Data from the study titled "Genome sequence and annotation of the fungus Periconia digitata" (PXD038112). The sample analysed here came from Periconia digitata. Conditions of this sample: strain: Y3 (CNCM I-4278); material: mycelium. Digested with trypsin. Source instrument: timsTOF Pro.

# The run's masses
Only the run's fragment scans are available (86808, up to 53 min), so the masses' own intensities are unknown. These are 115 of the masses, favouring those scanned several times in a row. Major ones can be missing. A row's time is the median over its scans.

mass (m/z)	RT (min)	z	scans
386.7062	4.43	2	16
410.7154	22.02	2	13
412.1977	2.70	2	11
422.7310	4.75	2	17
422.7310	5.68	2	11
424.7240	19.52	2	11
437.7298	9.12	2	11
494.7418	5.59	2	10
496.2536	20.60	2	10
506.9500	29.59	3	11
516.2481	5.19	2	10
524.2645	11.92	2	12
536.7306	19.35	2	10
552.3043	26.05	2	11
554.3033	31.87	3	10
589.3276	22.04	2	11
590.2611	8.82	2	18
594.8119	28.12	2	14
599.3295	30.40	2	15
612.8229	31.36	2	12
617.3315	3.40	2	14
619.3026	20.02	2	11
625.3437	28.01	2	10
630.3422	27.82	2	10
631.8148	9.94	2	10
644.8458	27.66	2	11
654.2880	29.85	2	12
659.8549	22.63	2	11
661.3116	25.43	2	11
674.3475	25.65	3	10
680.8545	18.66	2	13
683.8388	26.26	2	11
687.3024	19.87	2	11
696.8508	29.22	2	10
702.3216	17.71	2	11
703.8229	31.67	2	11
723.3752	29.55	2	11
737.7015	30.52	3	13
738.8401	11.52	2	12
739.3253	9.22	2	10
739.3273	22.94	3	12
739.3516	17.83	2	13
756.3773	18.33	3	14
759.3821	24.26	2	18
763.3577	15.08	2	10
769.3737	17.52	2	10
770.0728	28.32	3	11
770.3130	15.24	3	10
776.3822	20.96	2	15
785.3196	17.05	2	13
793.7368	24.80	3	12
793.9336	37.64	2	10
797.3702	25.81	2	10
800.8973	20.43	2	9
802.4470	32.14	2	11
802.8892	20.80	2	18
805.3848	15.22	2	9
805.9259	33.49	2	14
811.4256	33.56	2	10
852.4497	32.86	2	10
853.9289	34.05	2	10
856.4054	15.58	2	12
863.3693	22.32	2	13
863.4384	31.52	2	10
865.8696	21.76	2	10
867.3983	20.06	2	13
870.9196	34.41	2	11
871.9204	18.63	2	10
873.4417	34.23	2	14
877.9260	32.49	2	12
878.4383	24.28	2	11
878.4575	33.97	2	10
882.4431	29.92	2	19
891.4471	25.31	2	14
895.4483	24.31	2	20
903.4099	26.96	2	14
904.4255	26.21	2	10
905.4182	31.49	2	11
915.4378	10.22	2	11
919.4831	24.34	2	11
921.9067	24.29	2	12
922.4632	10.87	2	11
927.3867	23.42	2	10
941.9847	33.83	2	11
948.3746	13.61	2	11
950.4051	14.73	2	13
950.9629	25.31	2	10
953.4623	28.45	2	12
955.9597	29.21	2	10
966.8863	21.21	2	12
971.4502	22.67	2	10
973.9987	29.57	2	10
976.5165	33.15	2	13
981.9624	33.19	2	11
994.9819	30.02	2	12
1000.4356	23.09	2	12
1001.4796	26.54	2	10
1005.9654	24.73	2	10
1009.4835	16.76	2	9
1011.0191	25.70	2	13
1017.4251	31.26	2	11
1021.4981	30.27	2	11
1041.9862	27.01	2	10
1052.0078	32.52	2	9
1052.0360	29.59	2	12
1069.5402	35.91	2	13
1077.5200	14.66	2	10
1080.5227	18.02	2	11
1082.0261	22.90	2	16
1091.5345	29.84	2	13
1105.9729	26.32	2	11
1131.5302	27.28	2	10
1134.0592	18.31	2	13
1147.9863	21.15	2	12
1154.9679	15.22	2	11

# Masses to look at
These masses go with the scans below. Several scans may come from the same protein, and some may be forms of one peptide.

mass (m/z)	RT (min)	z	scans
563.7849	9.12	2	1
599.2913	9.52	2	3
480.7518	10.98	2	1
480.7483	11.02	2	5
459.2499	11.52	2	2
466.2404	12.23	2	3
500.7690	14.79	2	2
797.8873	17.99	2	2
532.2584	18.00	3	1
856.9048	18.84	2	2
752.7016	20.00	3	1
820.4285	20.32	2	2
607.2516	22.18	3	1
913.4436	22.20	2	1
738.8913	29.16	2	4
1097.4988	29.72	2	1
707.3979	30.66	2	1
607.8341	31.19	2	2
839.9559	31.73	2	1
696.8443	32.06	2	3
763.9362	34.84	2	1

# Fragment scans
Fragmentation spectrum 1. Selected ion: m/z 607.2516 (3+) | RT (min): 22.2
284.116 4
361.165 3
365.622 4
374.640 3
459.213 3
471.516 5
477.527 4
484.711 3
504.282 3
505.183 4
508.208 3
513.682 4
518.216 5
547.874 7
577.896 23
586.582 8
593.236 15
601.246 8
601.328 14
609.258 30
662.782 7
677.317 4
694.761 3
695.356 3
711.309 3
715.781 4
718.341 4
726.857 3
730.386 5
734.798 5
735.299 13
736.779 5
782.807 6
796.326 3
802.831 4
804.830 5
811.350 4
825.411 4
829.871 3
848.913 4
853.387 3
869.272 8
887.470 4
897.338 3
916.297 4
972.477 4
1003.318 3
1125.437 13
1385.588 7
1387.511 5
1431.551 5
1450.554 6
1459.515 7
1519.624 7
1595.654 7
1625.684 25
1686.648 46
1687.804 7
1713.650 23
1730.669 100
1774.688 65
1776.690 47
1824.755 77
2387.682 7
Interpretation: unknown

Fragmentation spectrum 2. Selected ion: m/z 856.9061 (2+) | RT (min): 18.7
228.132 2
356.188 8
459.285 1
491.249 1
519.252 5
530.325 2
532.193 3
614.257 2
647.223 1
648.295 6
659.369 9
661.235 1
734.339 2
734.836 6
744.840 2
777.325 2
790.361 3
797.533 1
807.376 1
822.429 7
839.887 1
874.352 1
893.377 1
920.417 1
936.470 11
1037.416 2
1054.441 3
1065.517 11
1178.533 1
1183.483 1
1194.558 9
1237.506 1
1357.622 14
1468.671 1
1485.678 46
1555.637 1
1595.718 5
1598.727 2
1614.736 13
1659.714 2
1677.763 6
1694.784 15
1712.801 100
Interpretation: VQQYEENYEAAQLK
Match probability: 99%
Interpreted peaks:
| m/z | ion |
|---|---|
| 459.285 | y4+ |
| 530.325 | y5+ |
| 659.369 | y6+ |
| 822.429 | y7+ |
| 936.470 | y8+ |
| 1065.517 | y9+ |
| 1194.558 | y10+ |
| 1357.622 | y11+ |
| 1485.678 | y12+ |
| 807.376 | y13++ |
| 228.132 | b2+ |
| 356.188 | b3+ |
| 519.252 | b4+ |
| 648.295 | b5+ |
| 1054.441 | b8+ |
| 1183.483 | b9+ |
| 734.339 | y12-H2O++ |
| 734.836 | y12-NH3++ |
| 1595.718 | y13-H2O+ |
| 874.352 | b7-NH3+ |
| 1037.416 | b8-NH3+ |
| 1237.506 | b10-NH3+ |
| 1712.801 | p+ |

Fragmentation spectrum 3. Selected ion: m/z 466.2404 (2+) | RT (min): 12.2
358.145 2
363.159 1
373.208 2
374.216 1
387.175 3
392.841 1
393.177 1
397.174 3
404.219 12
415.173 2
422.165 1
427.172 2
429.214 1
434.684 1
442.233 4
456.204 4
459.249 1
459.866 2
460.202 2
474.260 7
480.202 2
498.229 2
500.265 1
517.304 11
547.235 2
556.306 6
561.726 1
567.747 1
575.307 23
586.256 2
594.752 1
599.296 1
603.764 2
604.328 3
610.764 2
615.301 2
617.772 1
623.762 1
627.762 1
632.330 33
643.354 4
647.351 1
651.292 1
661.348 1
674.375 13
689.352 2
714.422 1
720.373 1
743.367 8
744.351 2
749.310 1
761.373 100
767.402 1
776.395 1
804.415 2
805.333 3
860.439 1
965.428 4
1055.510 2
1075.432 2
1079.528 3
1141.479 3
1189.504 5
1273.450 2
Interpretation: AVEDLSAAR
Match probability: 99%
Interpreted peaks:
| m/z | ion |
|---|---|
| 404.219 | y4+ |
| 517.304 | y5+ |
| 632.330 | y6+ |
| 761.373 | y7+ |
| 860.439 | y8+ |
| 743.367 | y7-H2O+ |
| 744.351 | y7-NH3+ |

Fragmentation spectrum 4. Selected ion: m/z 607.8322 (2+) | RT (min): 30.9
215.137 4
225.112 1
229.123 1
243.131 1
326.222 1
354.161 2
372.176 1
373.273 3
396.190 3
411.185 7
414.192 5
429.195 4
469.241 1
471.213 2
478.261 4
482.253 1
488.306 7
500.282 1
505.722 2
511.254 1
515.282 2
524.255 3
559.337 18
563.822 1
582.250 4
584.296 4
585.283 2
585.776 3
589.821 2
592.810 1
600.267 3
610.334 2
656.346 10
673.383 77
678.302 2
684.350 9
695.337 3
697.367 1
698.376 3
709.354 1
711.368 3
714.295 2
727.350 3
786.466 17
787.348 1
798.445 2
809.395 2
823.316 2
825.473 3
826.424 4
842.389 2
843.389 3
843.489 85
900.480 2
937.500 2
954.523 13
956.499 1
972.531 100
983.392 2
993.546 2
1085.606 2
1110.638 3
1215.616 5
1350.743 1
Interpretation: EIEGINADLLK
Match probability: 99%
Interpreted peaks:
| m/z | ion |
|---|---|
| 373.273 | y3+ |
| 488.306 | y4+ |
| 559.337 | y5+ |
| 673.383 | y6+ |
| 786.466 | y7+ |
| 843.489 | y8+ |
| 972.531 | y9+ |
| 1085.606 | y10+ |
| 243.131 | b2+ |
| 372.176 | b3+ |
| 429.195 | b4+ |
| 727.350 | b7+ |
| 842.389 | b8+ |
| 656.346 | y6-NH3+ |
| 825.473 | y8-H2O+ |
| 954.523 | y9-H2O+ |
| 478.261 | y9-NH3++ |
| 354.161 | b3-H2O+ |
| 411.185 | b4-H2O+ |
| 709.354 | b7-H2O+ |
| 215.137 | a2+ |
| 414.192 | int EGIN |

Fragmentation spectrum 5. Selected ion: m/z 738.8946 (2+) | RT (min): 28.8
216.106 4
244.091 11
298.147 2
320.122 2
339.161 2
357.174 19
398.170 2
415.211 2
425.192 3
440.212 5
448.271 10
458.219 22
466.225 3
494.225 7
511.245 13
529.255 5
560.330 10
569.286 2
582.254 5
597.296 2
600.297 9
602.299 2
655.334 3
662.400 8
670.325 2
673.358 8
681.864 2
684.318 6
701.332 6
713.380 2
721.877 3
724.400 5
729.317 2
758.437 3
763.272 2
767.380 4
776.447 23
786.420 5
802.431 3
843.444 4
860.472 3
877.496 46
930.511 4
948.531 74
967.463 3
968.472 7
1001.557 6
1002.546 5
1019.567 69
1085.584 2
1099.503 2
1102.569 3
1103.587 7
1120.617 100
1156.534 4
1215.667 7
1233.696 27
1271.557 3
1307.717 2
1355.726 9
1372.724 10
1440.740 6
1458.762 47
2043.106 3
Interpretation: NELTAATNTISTLK
Match probability: 99%
Interpreted peaks:
| m/z | ion |
|---|---|
| 448.271 | y4+ |
| 662.400 | y6+ |
| 776.447 | y7+ |
| 877.496 | y8+ |
| 948.531 | y9+ |
| 1019.567 | y10+ |
| 1120.617 | y11+ |
| 1233.696 | y12+ |
| 681.864 | y13++ |
| 244.091 | b2+ |
| 357.174 | b3+ |
| 458.219 | b4+ |
| 529.255 | b5+ |
| 600.297 | b6+ |
| 701.332 | b7+ |
| 758.437 | y7-H2O+ |
| 860.472 | y8-NH3+ |
| 930.511 | y9-H2O+ |
| 1001.557 | y10-H2O+ |
| 1002.546 | y10-NH3+ |
| 1103.587 | y11-NH3+ |
| 1215.667 | y12-H2O+ |
| 673.358 | y13-NH3++ |
| 339.161 | b3-H2O+ |
| 440.212 | b4-H2O+ |
| 511.245 | b5-H2O+ |
| 684.318 | b7-NH3+ |
| 1099.503 | b11-NH3+ |

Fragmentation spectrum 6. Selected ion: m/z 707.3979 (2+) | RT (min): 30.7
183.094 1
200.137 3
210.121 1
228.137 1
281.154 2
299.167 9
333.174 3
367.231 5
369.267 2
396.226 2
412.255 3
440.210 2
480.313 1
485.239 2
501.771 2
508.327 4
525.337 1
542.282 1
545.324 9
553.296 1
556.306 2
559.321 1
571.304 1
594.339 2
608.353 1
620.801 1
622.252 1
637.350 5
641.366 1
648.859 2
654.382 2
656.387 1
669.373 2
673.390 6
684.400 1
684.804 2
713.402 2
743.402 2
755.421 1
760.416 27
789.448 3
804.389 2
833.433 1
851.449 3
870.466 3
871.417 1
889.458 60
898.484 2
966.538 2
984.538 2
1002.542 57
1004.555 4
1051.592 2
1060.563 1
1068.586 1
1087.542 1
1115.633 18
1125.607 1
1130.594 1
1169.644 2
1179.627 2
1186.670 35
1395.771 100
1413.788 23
Interpretation: QVALLESQLVDAK
Match probability: 99%
Interpreted peaks:
| m/z | ion |
|---|---|
| 333.174 | y3+ |
| 545.324 | y5+ |
| 673.390 | y6+ |
| 760.416 | y7+ |
| 889.458 | y8+ |
| 1002.542 | y9+ |
| 501.771 | y9++ |
| 1115.633 | y10+ |
| 1186.670 | y11+ |
| 228.137 | b2+ |
| 299.167 | b3+ |
| 412.255 | b4+ |
| 525.337 | b5+ |
| 654.382 | b6+ |
| 743.402 | y7-NH3+ |
| 984.538 | y9-H2O+ |
| 1169.644 | y11-NH3+ |
| 210.121 | b2-H2O+ |
| 637.350 | b6-NH3+ |
| 851.449 | b8-H2O+ |
| 1179.627 | b11-NH3+ |
| 200.137 | a2+ |
| 1413.788 | p+ |

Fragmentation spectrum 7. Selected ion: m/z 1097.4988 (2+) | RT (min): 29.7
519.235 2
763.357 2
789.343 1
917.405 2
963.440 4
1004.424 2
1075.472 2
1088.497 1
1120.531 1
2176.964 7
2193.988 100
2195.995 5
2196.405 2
Interpretation: IAEMEQSQSAGVEAMLNEEK
Match probability: 90%
Interpreted peaks:
| m/z | ion |
|---|---|
| 519.235 | y4+ |
| 763.357 | y6+ |
| 963.440 | y8+ |
| 789.343 | b7+ |
| 917.405 | b8+ |
| 1004.424 | b9+ |
| 1075.472 | b10+ |
| 1088.497 | p-H2O++ |
| 2193.988 | p+ |

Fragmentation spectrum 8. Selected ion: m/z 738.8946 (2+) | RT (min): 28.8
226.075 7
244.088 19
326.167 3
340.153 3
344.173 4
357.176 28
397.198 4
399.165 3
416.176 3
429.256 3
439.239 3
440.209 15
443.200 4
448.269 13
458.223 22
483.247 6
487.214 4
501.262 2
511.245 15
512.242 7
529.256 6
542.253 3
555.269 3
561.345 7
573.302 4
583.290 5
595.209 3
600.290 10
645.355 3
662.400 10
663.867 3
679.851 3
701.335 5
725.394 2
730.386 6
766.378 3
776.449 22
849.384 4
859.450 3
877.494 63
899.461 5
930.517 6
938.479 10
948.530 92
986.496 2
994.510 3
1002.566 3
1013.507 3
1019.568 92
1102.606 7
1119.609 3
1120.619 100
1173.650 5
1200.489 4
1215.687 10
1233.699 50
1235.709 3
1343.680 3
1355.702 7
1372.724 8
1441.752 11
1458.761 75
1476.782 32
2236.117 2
Same precursor as scan 5 and at about the same time. The peaks in common include scan 5's y4+, y6+, y7+, y8+, y9+, y10+, y11+ and y12+.
Interpretation: NELTAATNTISTLK
Match probability: 99%
Interpreted peaks:
| m/z | ion |
|---|---|
| 448.269 | y4+ |
| 662.400 | y6+ |
| 776.449 | y7+ |
| 877.494 | y8+ |
| 948.530 | y9+ |
| 1019.568 | y10+ |
| 1120.619 | y11+ |
| 1233.699 | y12+ |
| 244.088 | b2+ |
| 357.176 | b3+ |
| 458.223 | b4+ |
| 529.256 | b5+ |
| 600.290 | b6+ |
| 701.335 | b7+ |
| 930.517 | y9-H2O+ |
| 1102.606 | y11-H2O+ |
| 1215.687 | y12-H2O+ |
| 340.153 | b3-NH3+ |
| 440.209 | b4-H2O+ |
| 511.245 | b5-H2O+ |
| 512.242 | b5-NH3+ |
| 501.262 | a5+ |
| 730.386 | p-NH3++ |
| 1476.782 | p+ |

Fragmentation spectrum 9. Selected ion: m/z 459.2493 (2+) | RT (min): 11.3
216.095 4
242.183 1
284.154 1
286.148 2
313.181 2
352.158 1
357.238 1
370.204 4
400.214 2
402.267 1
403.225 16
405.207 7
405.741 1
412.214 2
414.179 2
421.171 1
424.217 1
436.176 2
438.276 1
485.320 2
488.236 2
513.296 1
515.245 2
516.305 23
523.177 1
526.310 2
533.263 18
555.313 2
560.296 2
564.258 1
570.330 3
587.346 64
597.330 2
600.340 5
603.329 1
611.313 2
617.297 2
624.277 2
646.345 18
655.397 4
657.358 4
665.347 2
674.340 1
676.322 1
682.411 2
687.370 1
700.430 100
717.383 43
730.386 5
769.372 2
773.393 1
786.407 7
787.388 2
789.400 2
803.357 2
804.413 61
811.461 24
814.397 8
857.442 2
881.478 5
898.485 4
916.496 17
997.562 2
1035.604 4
Interpretation: LSALQTER
Match probability: 95%
Interpreted peaks:
| m/z | ion |
|---|---|
| 405.207 | y3+ |
| 533.263 | y4+ |
| 646.345 | y5+ |
| 717.383 | y6+ |
| 804.413 | y7+ |
| 513.296 | b5+ |
| 286.148 | y2-H2O+ |
| 786.407 | y7-H2O+ |
| 787.388 | y7-NH3+ |
Likely interfering peptide: SQIALGQAK, charge 2, m/z 458.26; its peaks: b2+ 216.095, b4+ 400.214, y4+ 403.225, y6+ 587.346, y7+ 700.430

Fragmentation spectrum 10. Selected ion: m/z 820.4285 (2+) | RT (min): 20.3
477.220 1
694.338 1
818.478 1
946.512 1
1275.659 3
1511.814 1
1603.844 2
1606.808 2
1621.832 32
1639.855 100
Interpretation: QHVETVQNLETTLK
Match probability: 90%
Interpreted peaks:
| m/z | ion |
|---|---|
| 818.478 | y7+ |
| 946.512 | y8+ |
| 1275.659 | y11+ |
| 1511.814 | y13+ |
| 694.338 | b6+ |
| 1639.855 | p+ |

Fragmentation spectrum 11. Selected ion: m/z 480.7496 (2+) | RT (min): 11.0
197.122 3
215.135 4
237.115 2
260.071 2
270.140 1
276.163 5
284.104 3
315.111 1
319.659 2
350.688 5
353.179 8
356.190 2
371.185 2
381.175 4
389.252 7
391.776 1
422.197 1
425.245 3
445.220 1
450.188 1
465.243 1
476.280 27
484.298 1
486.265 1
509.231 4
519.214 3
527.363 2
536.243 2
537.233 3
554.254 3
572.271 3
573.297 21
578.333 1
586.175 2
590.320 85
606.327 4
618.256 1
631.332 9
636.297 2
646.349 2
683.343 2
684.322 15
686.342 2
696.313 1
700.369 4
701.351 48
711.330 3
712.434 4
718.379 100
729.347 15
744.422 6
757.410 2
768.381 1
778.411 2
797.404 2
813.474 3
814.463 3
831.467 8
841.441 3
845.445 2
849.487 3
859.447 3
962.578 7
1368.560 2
Interpretation: ELQNSITR
Match probability: 90%
Interpreted peaks:
| m/z | ion |
|---|---|
| 276.163 | y2+ |
| 389.252 | y3+ |
| 476.280 | y4+ |
| 590.320 | y5+ |
| 718.379 | y6+ |
| 831.467 | y7+ |
| 371.185 | b3+ |
| 572.271 | b5+ |
| 573.297 | y5-NH3+ |
| 700.369 | y6-H2O+ |
| 701.351 | y6-NH3+ |
| 350.688 | y6-H2O++ |
| 353.179 | b3-H2O+ |
| 554.254 | b5-H2O+ |
| 768.381 | b7-H2O+ |
| 215.135 | a2+ |
| 356.190 | int LQN |

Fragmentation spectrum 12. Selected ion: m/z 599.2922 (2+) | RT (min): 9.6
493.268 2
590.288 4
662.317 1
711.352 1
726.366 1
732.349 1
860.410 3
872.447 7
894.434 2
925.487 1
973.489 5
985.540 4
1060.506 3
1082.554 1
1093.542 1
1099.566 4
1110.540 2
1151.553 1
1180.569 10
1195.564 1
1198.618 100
Interpretation: HSLQAVEEER
Match probability: 90%
Interpreted peaks:
| m/z | ion |
|---|---|
| 732.349 | y6+ |
| 860.410 | y7+ |
| 973.489 | y8+ |
| 1060.506 | y9+ |
| 894.434 | b8+ |
| 590.288 | p-H2O++ |

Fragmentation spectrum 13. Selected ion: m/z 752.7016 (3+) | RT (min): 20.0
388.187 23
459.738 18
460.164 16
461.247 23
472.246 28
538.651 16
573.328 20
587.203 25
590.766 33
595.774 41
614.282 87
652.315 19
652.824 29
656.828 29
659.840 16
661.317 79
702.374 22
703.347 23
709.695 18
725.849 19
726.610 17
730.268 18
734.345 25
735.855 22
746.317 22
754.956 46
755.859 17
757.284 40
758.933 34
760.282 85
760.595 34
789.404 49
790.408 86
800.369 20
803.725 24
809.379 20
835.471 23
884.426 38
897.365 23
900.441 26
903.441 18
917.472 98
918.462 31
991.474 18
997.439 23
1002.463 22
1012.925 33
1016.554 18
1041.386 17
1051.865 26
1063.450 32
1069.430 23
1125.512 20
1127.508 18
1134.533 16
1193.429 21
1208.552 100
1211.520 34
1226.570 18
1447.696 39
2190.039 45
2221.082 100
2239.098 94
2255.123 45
Interpretation: EIATHQETSQTLQSELNQAK
Match probability: 90%
Interpreted peaks:
| m/z | ion |
|---|---|
| 573.328 | y5+ |
| 702.374 | y6+ |
| 789.404 | y7+ |
| 917.472 | y8+ |
| 709.695 | y19+++ |
| 809.379 | b7+ |
| 997.439 | b9+ |
| 1125.512 | b10+ |
| 1226.570 | b11+ |
| 734.345 | b13++ |
| 900.441 | y8-NH3+ |
| 1208.552 | b11-H2O+ |
| 661.317 | b12-H2O++ |
| 725.849 | b13-NH3++ |

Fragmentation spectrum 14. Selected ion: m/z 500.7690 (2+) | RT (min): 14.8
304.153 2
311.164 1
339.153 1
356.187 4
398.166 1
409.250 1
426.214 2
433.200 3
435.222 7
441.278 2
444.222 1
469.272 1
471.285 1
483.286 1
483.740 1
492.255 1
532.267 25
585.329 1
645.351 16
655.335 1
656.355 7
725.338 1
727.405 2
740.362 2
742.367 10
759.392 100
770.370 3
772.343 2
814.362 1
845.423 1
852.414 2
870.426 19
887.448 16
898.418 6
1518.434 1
Interpretation: LQNLVEER
Match probability: 99%
Interpreted peaks:
| m/z | ion |
|---|---|
| 433.200 | y3+ |
| 532.267 | y4+ |
| 645.351 | y5+ |
| 759.392 | y6+ |
| 887.448 | y7+ |
| 356.187 | b3+ |
| 469.272 | b4+ |
| 742.367 | y6-NH3+ |
| 870.426 | y7-NH3+ |
| 435.222 | y7-H2O++ |
| 441.278 | a4+ |
| 492.255 | p-NH3++ |

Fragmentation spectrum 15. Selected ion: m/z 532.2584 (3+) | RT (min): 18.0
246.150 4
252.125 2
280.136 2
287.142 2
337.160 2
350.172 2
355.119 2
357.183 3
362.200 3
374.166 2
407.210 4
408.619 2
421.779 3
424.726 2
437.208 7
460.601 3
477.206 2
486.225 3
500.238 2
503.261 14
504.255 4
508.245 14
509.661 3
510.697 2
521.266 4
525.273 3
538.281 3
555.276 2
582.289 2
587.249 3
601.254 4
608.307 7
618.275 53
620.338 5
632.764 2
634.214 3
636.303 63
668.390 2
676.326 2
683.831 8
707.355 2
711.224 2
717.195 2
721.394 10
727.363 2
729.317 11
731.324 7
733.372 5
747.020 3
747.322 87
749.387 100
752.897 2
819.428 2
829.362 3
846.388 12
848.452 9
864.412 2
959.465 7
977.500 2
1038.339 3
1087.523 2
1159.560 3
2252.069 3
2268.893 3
Interpretation: DIAHAQLVEDQEAR
Match probability: 99%
Interpreted peaks:
| m/z | ion |
|---|---|
| 246.150 | y2+ |
| 503.261 | y4+ |
| 252.125 | y4++ |
| 618.275 | y5+ |
| 747.322 | y6+ |
| 374.166 | y6++ |
| 846.388 | y7+ |
| 959.465 | y8+ |
| 1087.523 | y9+ |
| 683.831 | y12++ |
| 437.208 | b4+ |
| 508.245 | b5+ |
| 636.303 | b6+ |
| 749.387 | b7+ |
| 848.452 | b8+ |
| 424.726 | b8++ |
| 977.500 | b9+ |
| 357.183 | y3-H2O+ |
| 486.225 | y4-NH3+ |
| 601.254 | y5-NH3+ |
| 729.317 | y6-H2O+ |
| 829.362 | y7-NH3+ |
| 608.307 | a6+ |
| 721.394 | a7+ |
| 280.136 | int AHA |
| 337.160 | int HAQ |

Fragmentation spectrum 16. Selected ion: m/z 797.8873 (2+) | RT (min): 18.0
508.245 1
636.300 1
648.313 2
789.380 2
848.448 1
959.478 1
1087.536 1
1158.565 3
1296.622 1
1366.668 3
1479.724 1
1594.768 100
Same neutral mass as scan 15, in a different charge state and at about the same time. Recurring here: scan 15's b5+, b6+, b8+, y8+ and y9+.
Interpretation: DIAHAQLVEDQEAR
Match probability: 90%
Interpreted peaks:
| m/z | ion |
|---|---|
| 959.478 | y8+ |
| 1087.536 | y9+ |
| 1158.565 | y10+ |
| 648.313 | y11++ |
| 1366.668 | y12+ |
| 1479.724 | y13+ |
| 508.245 | b5+ |
| 636.300 | b6+ |
| 848.448 | b8+ |
| 789.380 | p-NH3++ |
| 1594.768 | p+ |

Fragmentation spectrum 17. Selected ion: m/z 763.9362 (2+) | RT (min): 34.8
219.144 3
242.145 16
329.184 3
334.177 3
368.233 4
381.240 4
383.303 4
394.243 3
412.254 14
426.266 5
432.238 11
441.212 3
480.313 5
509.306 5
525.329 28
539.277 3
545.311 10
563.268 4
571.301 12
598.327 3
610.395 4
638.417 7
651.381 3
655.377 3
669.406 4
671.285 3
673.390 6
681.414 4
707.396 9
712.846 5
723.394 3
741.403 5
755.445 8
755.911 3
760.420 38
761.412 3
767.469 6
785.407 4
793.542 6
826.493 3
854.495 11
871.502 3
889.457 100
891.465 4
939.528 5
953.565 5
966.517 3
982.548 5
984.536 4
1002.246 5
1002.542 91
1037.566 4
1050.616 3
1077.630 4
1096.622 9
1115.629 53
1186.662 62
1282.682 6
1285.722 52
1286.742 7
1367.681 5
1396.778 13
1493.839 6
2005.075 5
Against scan 6, the neutral mass is about 113.08 Da heavier. Recurring here: that scan's y6+, y7+, y8+, y9+, y10+ and y11+. Shifted by that mass: scan 6's b3+ to 412.254 (b4+ here), b5+ to 638.417 (b6+ here), b6+ to 767.469 (b7+ here).
Interpretation: IQVALLESQLVDAK
Match probability: 99%
Interpreted peaks:
| m/z | ion |
|---|---|
| 432.238 | y4+ |
| 673.390 | y6+ |
| 760.420 | y7+ |
| 889.457 | y8+ |
| 1002.542 | y9+ |
| 1115.629 | y10+ |
| 1186.662 | y11+ |
| 1285.722 | y12+ |
| 707.396 | y13++ |
| 412.254 | b4+ |
| 638.417 | b6+ |
| 767.469 | b7+ |
| 854.495 | b8+ |
| 982.548 | b9+ |
| 655.377 | y6-H2O+ |
| 984.536 | y9-H2O+ |
| 1396.778 | y13-NH3+ |
| 394.243 | b4-H2O+ |
| 1077.630 | b10-H2O+ |

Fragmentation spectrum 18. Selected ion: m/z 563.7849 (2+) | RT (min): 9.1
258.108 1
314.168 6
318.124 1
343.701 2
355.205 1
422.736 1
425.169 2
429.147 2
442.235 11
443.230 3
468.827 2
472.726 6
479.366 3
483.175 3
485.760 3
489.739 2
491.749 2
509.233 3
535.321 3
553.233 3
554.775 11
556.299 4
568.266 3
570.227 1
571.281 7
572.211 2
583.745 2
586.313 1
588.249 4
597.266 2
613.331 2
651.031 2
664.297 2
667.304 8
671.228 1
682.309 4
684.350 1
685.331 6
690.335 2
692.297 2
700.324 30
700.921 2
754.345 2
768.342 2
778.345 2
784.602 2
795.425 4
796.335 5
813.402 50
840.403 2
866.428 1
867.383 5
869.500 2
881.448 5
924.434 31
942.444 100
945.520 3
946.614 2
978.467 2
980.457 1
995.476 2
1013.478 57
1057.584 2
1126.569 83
Interpretation: LAELEESHAK
Match probability: 99%
Interpreted peaks:
| m/z | ion |
|---|---|
| 355.205 | y3+ |
| 442.235 | y4+ |
| 571.281 | y5+ |
| 700.324 | y6+ |
| 813.402 | y7+ |
| 942.444 | y8+ |
| 1013.478 | y9+ |
| 314.168 | b3+ |
| 556.299 | b5+ |
| 685.331 | b6+ |
| 980.457 | b9+ |
| 682.309 | y6-H2O+ |
| 924.434 | y8-H2O+ |
| 995.476 | y9-H2O+ |
| 554.775 | p-H2O++ |
| 1126.569 | p+ |
| 483.175 | int EESH |

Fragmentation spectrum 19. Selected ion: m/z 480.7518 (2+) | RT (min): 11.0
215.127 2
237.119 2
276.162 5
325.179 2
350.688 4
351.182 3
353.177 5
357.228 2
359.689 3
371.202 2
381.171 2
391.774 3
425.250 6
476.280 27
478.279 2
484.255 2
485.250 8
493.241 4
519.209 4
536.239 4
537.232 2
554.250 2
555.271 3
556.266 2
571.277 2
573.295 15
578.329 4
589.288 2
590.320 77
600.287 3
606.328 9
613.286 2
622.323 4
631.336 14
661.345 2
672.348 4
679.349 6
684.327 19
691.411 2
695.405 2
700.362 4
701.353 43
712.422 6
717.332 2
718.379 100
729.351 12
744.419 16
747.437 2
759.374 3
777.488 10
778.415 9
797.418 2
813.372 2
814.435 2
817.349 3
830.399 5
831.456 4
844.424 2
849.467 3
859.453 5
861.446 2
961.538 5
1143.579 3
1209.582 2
The same precursor as scan 11 and at about the same time. Shared peaks include scan 11's y2+, y4+, y5+, y6+ and y7+.
Interpretation: ELQNSITR
Match probability: 98%
Interpreted peaks:
| m/z | ion |
|---|---|
| 276.162 | y2+ |
| 476.280 | y4+ |
| 590.320 | y5+ |
| 718.379 | y6+ |
| 359.689 | y6++ |
| 831.456 | y7+ |
| 573.295 | y5-NH3+ |
| 700.362 | y6-H2O+ |
| 701.353 | y6-NH3+ |
| 350.688 | y6-H2O++ |
| 351.182 | y6-NH3++ |
| 814.435 | y7-NH3+ |
| 353.177 | b3-H2O+ |
| 554.250 | b5-H2O+ |

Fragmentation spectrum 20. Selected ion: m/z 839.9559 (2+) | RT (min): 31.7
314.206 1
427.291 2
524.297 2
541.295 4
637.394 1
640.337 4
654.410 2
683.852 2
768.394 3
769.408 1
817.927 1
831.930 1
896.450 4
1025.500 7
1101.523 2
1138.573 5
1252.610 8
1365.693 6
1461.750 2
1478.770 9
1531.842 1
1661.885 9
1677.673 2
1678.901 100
Interpretation: SLLLNLEQQVEQHK
Match probability: 99%
Interpreted peaks:
| m/z | ion |
|---|---|
| 640.337 | y5+ |
| 768.394 | y6+ |
| 896.450 | y7+ |
| 1025.500 | y8+ |
| 1138.573 | y9+ |
| 1252.610 | y10+ |
| 1365.693 | y11+ |
| 1478.770 | y12+ |
| 314.206 | b3+ |
| 427.291 | b4+ |
| 654.410 | b6+ |
| 1461.750 | y12-NH3+ |
| 524.297 | b5-NH3+ |
| 637.394 | b6-NH3+ |
| 1678.901 | p+ |

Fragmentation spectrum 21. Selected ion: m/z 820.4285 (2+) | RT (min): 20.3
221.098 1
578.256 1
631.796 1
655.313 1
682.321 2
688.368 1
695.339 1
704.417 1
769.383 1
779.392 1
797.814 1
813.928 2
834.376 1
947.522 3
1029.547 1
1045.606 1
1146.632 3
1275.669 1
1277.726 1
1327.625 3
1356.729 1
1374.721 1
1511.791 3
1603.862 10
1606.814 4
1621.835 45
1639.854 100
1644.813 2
Interpretation: QHVETVQNLETTLK
Match probability: 90%
Interpreted peaks:
| m/z | ion |
|---|---|
| 704.417 | y6+ |
| 1045.606 | y9+ |
| 1146.632 | y10+ |
| 1275.669 | y11+ |
| 1374.721 | y12+ |
| 1511.791 | y13+ |
| 1356.729 | y12-H2O+ |
| 578.256 | b5-NH3+ |
| 631.796 | b11-NH3++ |
| 682.321 | b12-NH3++ |
| 1639.854 | p+ |

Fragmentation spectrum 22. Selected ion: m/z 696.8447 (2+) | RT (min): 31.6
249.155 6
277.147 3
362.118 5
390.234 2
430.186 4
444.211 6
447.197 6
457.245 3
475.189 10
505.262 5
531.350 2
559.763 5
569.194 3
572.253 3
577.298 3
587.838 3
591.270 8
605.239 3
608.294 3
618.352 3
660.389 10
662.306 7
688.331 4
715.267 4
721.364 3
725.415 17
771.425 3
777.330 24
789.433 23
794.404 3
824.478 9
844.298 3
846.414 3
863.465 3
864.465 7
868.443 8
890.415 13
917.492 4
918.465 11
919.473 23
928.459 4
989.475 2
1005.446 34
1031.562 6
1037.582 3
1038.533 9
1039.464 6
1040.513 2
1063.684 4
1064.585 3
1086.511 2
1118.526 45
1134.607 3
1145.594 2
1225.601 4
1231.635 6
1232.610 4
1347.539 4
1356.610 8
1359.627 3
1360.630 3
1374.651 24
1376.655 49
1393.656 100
Interpretation: C[+57.0215]SNLEEELASLK
Match probability: 90%
Interpreted peaks:
| m/z | ion |
|---|---|
| 531.350 | y5+ |
| 660.389 | y6+ |
| 789.433 | y7+ |
| 918.465 | y8+ |
| 1031.562 | y9+ |
| 1145.594 | y10+ |
| 362.118 | b3+ |
| 475.189 | b4+ |
| 771.425 | y7-H2O+ |
| 715.267 | b6-H2O+ |
| 844.298 | b7-H2O+ |
| 447.197 | a4+ |
| 688.331 | p-NH3++ |

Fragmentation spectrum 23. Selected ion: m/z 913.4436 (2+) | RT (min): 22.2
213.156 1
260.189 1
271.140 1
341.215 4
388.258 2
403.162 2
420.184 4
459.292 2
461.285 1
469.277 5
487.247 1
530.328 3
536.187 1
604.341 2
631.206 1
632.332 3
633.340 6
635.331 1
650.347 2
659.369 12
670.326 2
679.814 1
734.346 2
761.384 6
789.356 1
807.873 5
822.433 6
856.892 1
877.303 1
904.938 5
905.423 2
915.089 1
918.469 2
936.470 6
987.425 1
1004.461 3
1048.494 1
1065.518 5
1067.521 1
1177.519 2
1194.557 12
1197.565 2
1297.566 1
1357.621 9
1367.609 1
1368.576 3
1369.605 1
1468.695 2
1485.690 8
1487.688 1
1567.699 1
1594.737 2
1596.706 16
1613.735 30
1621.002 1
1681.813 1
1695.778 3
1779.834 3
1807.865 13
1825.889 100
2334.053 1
Against scan 2, this peptide measures about 113.07 Da heavier. The peaks in common include scan 2's y5+, y6+, y7+, y8+, y9+, y10+, y11+ and y12+. Shifted by that mass: scan 2's b2+ to 341.215 (b3+ here), b4+ to 632.332 (b5+ here), b5+ to 761.384 (b6+ here).
Interpretation: IVQQYEENYEAAQLK
Match probability: 99%
Interpreted peaks:
| m/z | ion |
|---|---|
| 388.258 | y3+ |
| 459.292 | y4+ |
| 530.328 | y5+ |
| 659.369 | y6+ |
| 822.433 | y7+ |
| 936.470 | y8+ |
| 1065.518 | y9+ |
| 1194.557 | y10+ |
| 1357.621 | y11+ |
| 1485.690 | y12+ |
| 1613.735 | y13+ |
| 213.156 | b2+ |
| 341.215 | b3+ |
| 469.277 | b4+ |
| 632.332 | b5+ |
| 761.384 | b6+ |
| 1004.461 | b8+ |
| 1367.609 | b11+ |
| 918.469 | y8-H2O+ |
| 1048.494 | y9-NH3+ |
| 1177.519 | y10-NH3+ |
| 734.346 | y12-H2O++ |
| 1596.706 | y13-NH3+ |
| 1695.778 | y14-NH3+ |
| 987.425 | b8-NH3+ |
| 604.341 | a5+ |
| 904.938 | p-NH3++ |
| 1825.889 | p+ |
| 271.140 | int AAQ |
| 420.184 | int QQY |

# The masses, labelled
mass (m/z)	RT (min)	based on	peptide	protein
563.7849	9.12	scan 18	LAELEESHAK	Kinesin motor domain-containing protein (A0A9W4XDF8)
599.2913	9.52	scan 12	HSLQAVEEER	Kinesin motor domain-containing protein (A0A9W4XDF8)
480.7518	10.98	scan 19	ELQNSITR	Kinesin motor domain-containing protein (A0A9W4XDF8)
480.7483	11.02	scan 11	ELQNSITR	Kinesin motor domain-containing protein (A0A9W4XDF8)
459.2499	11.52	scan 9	LSALQTER	Kinesin motor domain-containing protein (A0A9W4XDF8)
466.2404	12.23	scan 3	AVEDLSAAR	Kinesin motor domain-containing protein (A0A9W4XDF8)
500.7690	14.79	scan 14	LQNLVEER	Kinesin motor domain-containing protein (A0A9W4XDF8)
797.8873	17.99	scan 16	DIAHAQLVEDQEAR	Kinesin motor domain-containing protein (A0A9W4XDF8)
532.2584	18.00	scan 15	DIAHAQLVEDQEAR	Kinesin motor domain-containing protein (A0A9W4XDF8)
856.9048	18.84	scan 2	VQQYEENYEAAQLK	Kinesin motor domain-containing protein (A0A9W4XDF8)
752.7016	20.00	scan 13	EIATHQETSQTLQSELNQAK	Kinesin motor domain-containing protein (A0A9W4XDF8)
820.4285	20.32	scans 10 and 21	QHVETVQNLETTLK	Kinesin motor domain-containing protein (A0A9W4XDF8)
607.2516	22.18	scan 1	no label	-
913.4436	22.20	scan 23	IVQQYEENYEAAQLK	Kinesin motor domain-containing protein (A0A9W4XDF8)
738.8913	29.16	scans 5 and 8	NELTAATNTISTLK	Kinesin motor domain-containing protein (A0A9W4XDF8)
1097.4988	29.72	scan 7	IAEMEQSQSAGVEAMLNEEK	Kinesin motor domain-containing protein (A0A9W4XDF8)
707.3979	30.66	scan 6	QVALLESQLVDAK	Kinesin motor domain-containing protein (A0A9W4XDF8)
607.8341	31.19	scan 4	EIEGINADLLK	Kinesin motor domain-containing protein (A0A9W4XDF8)
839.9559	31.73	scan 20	SLLLNLEQQVEQHK	Kinesin motor domain-containing protein (A0A9W4XDF8)
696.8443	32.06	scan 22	C[+57.0215]SNLEEELASLK	Kinesin motor domain-containing protein (A0A9W4XDF8)
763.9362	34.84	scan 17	IQVALLESQLVDAK	Kinesin motor domain-containing protein (A0A9W4XDF8)

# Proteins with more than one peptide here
- Scans 2, 3, 4, 5, 6, 7, 8, 9, 10, 11, 12, 13, 14, 15, 16, 17, 18, 19, 20, 21, 22 and 23: 18 peptides of Kinesin motor domain-containing protein (PDIGIT_LOCUS701, A0A9W4XDF8). These scans cover residues 1225-1238, 1248-1267, 1295-1319, 1328-1341, 1368-1387, 1414-1421, 1431-1453, 1458-1468, 1505-1512, 1515-1522, 1535-1548, 1619-1632, 1675-1686 and 1694-1703 of its 1738 residues.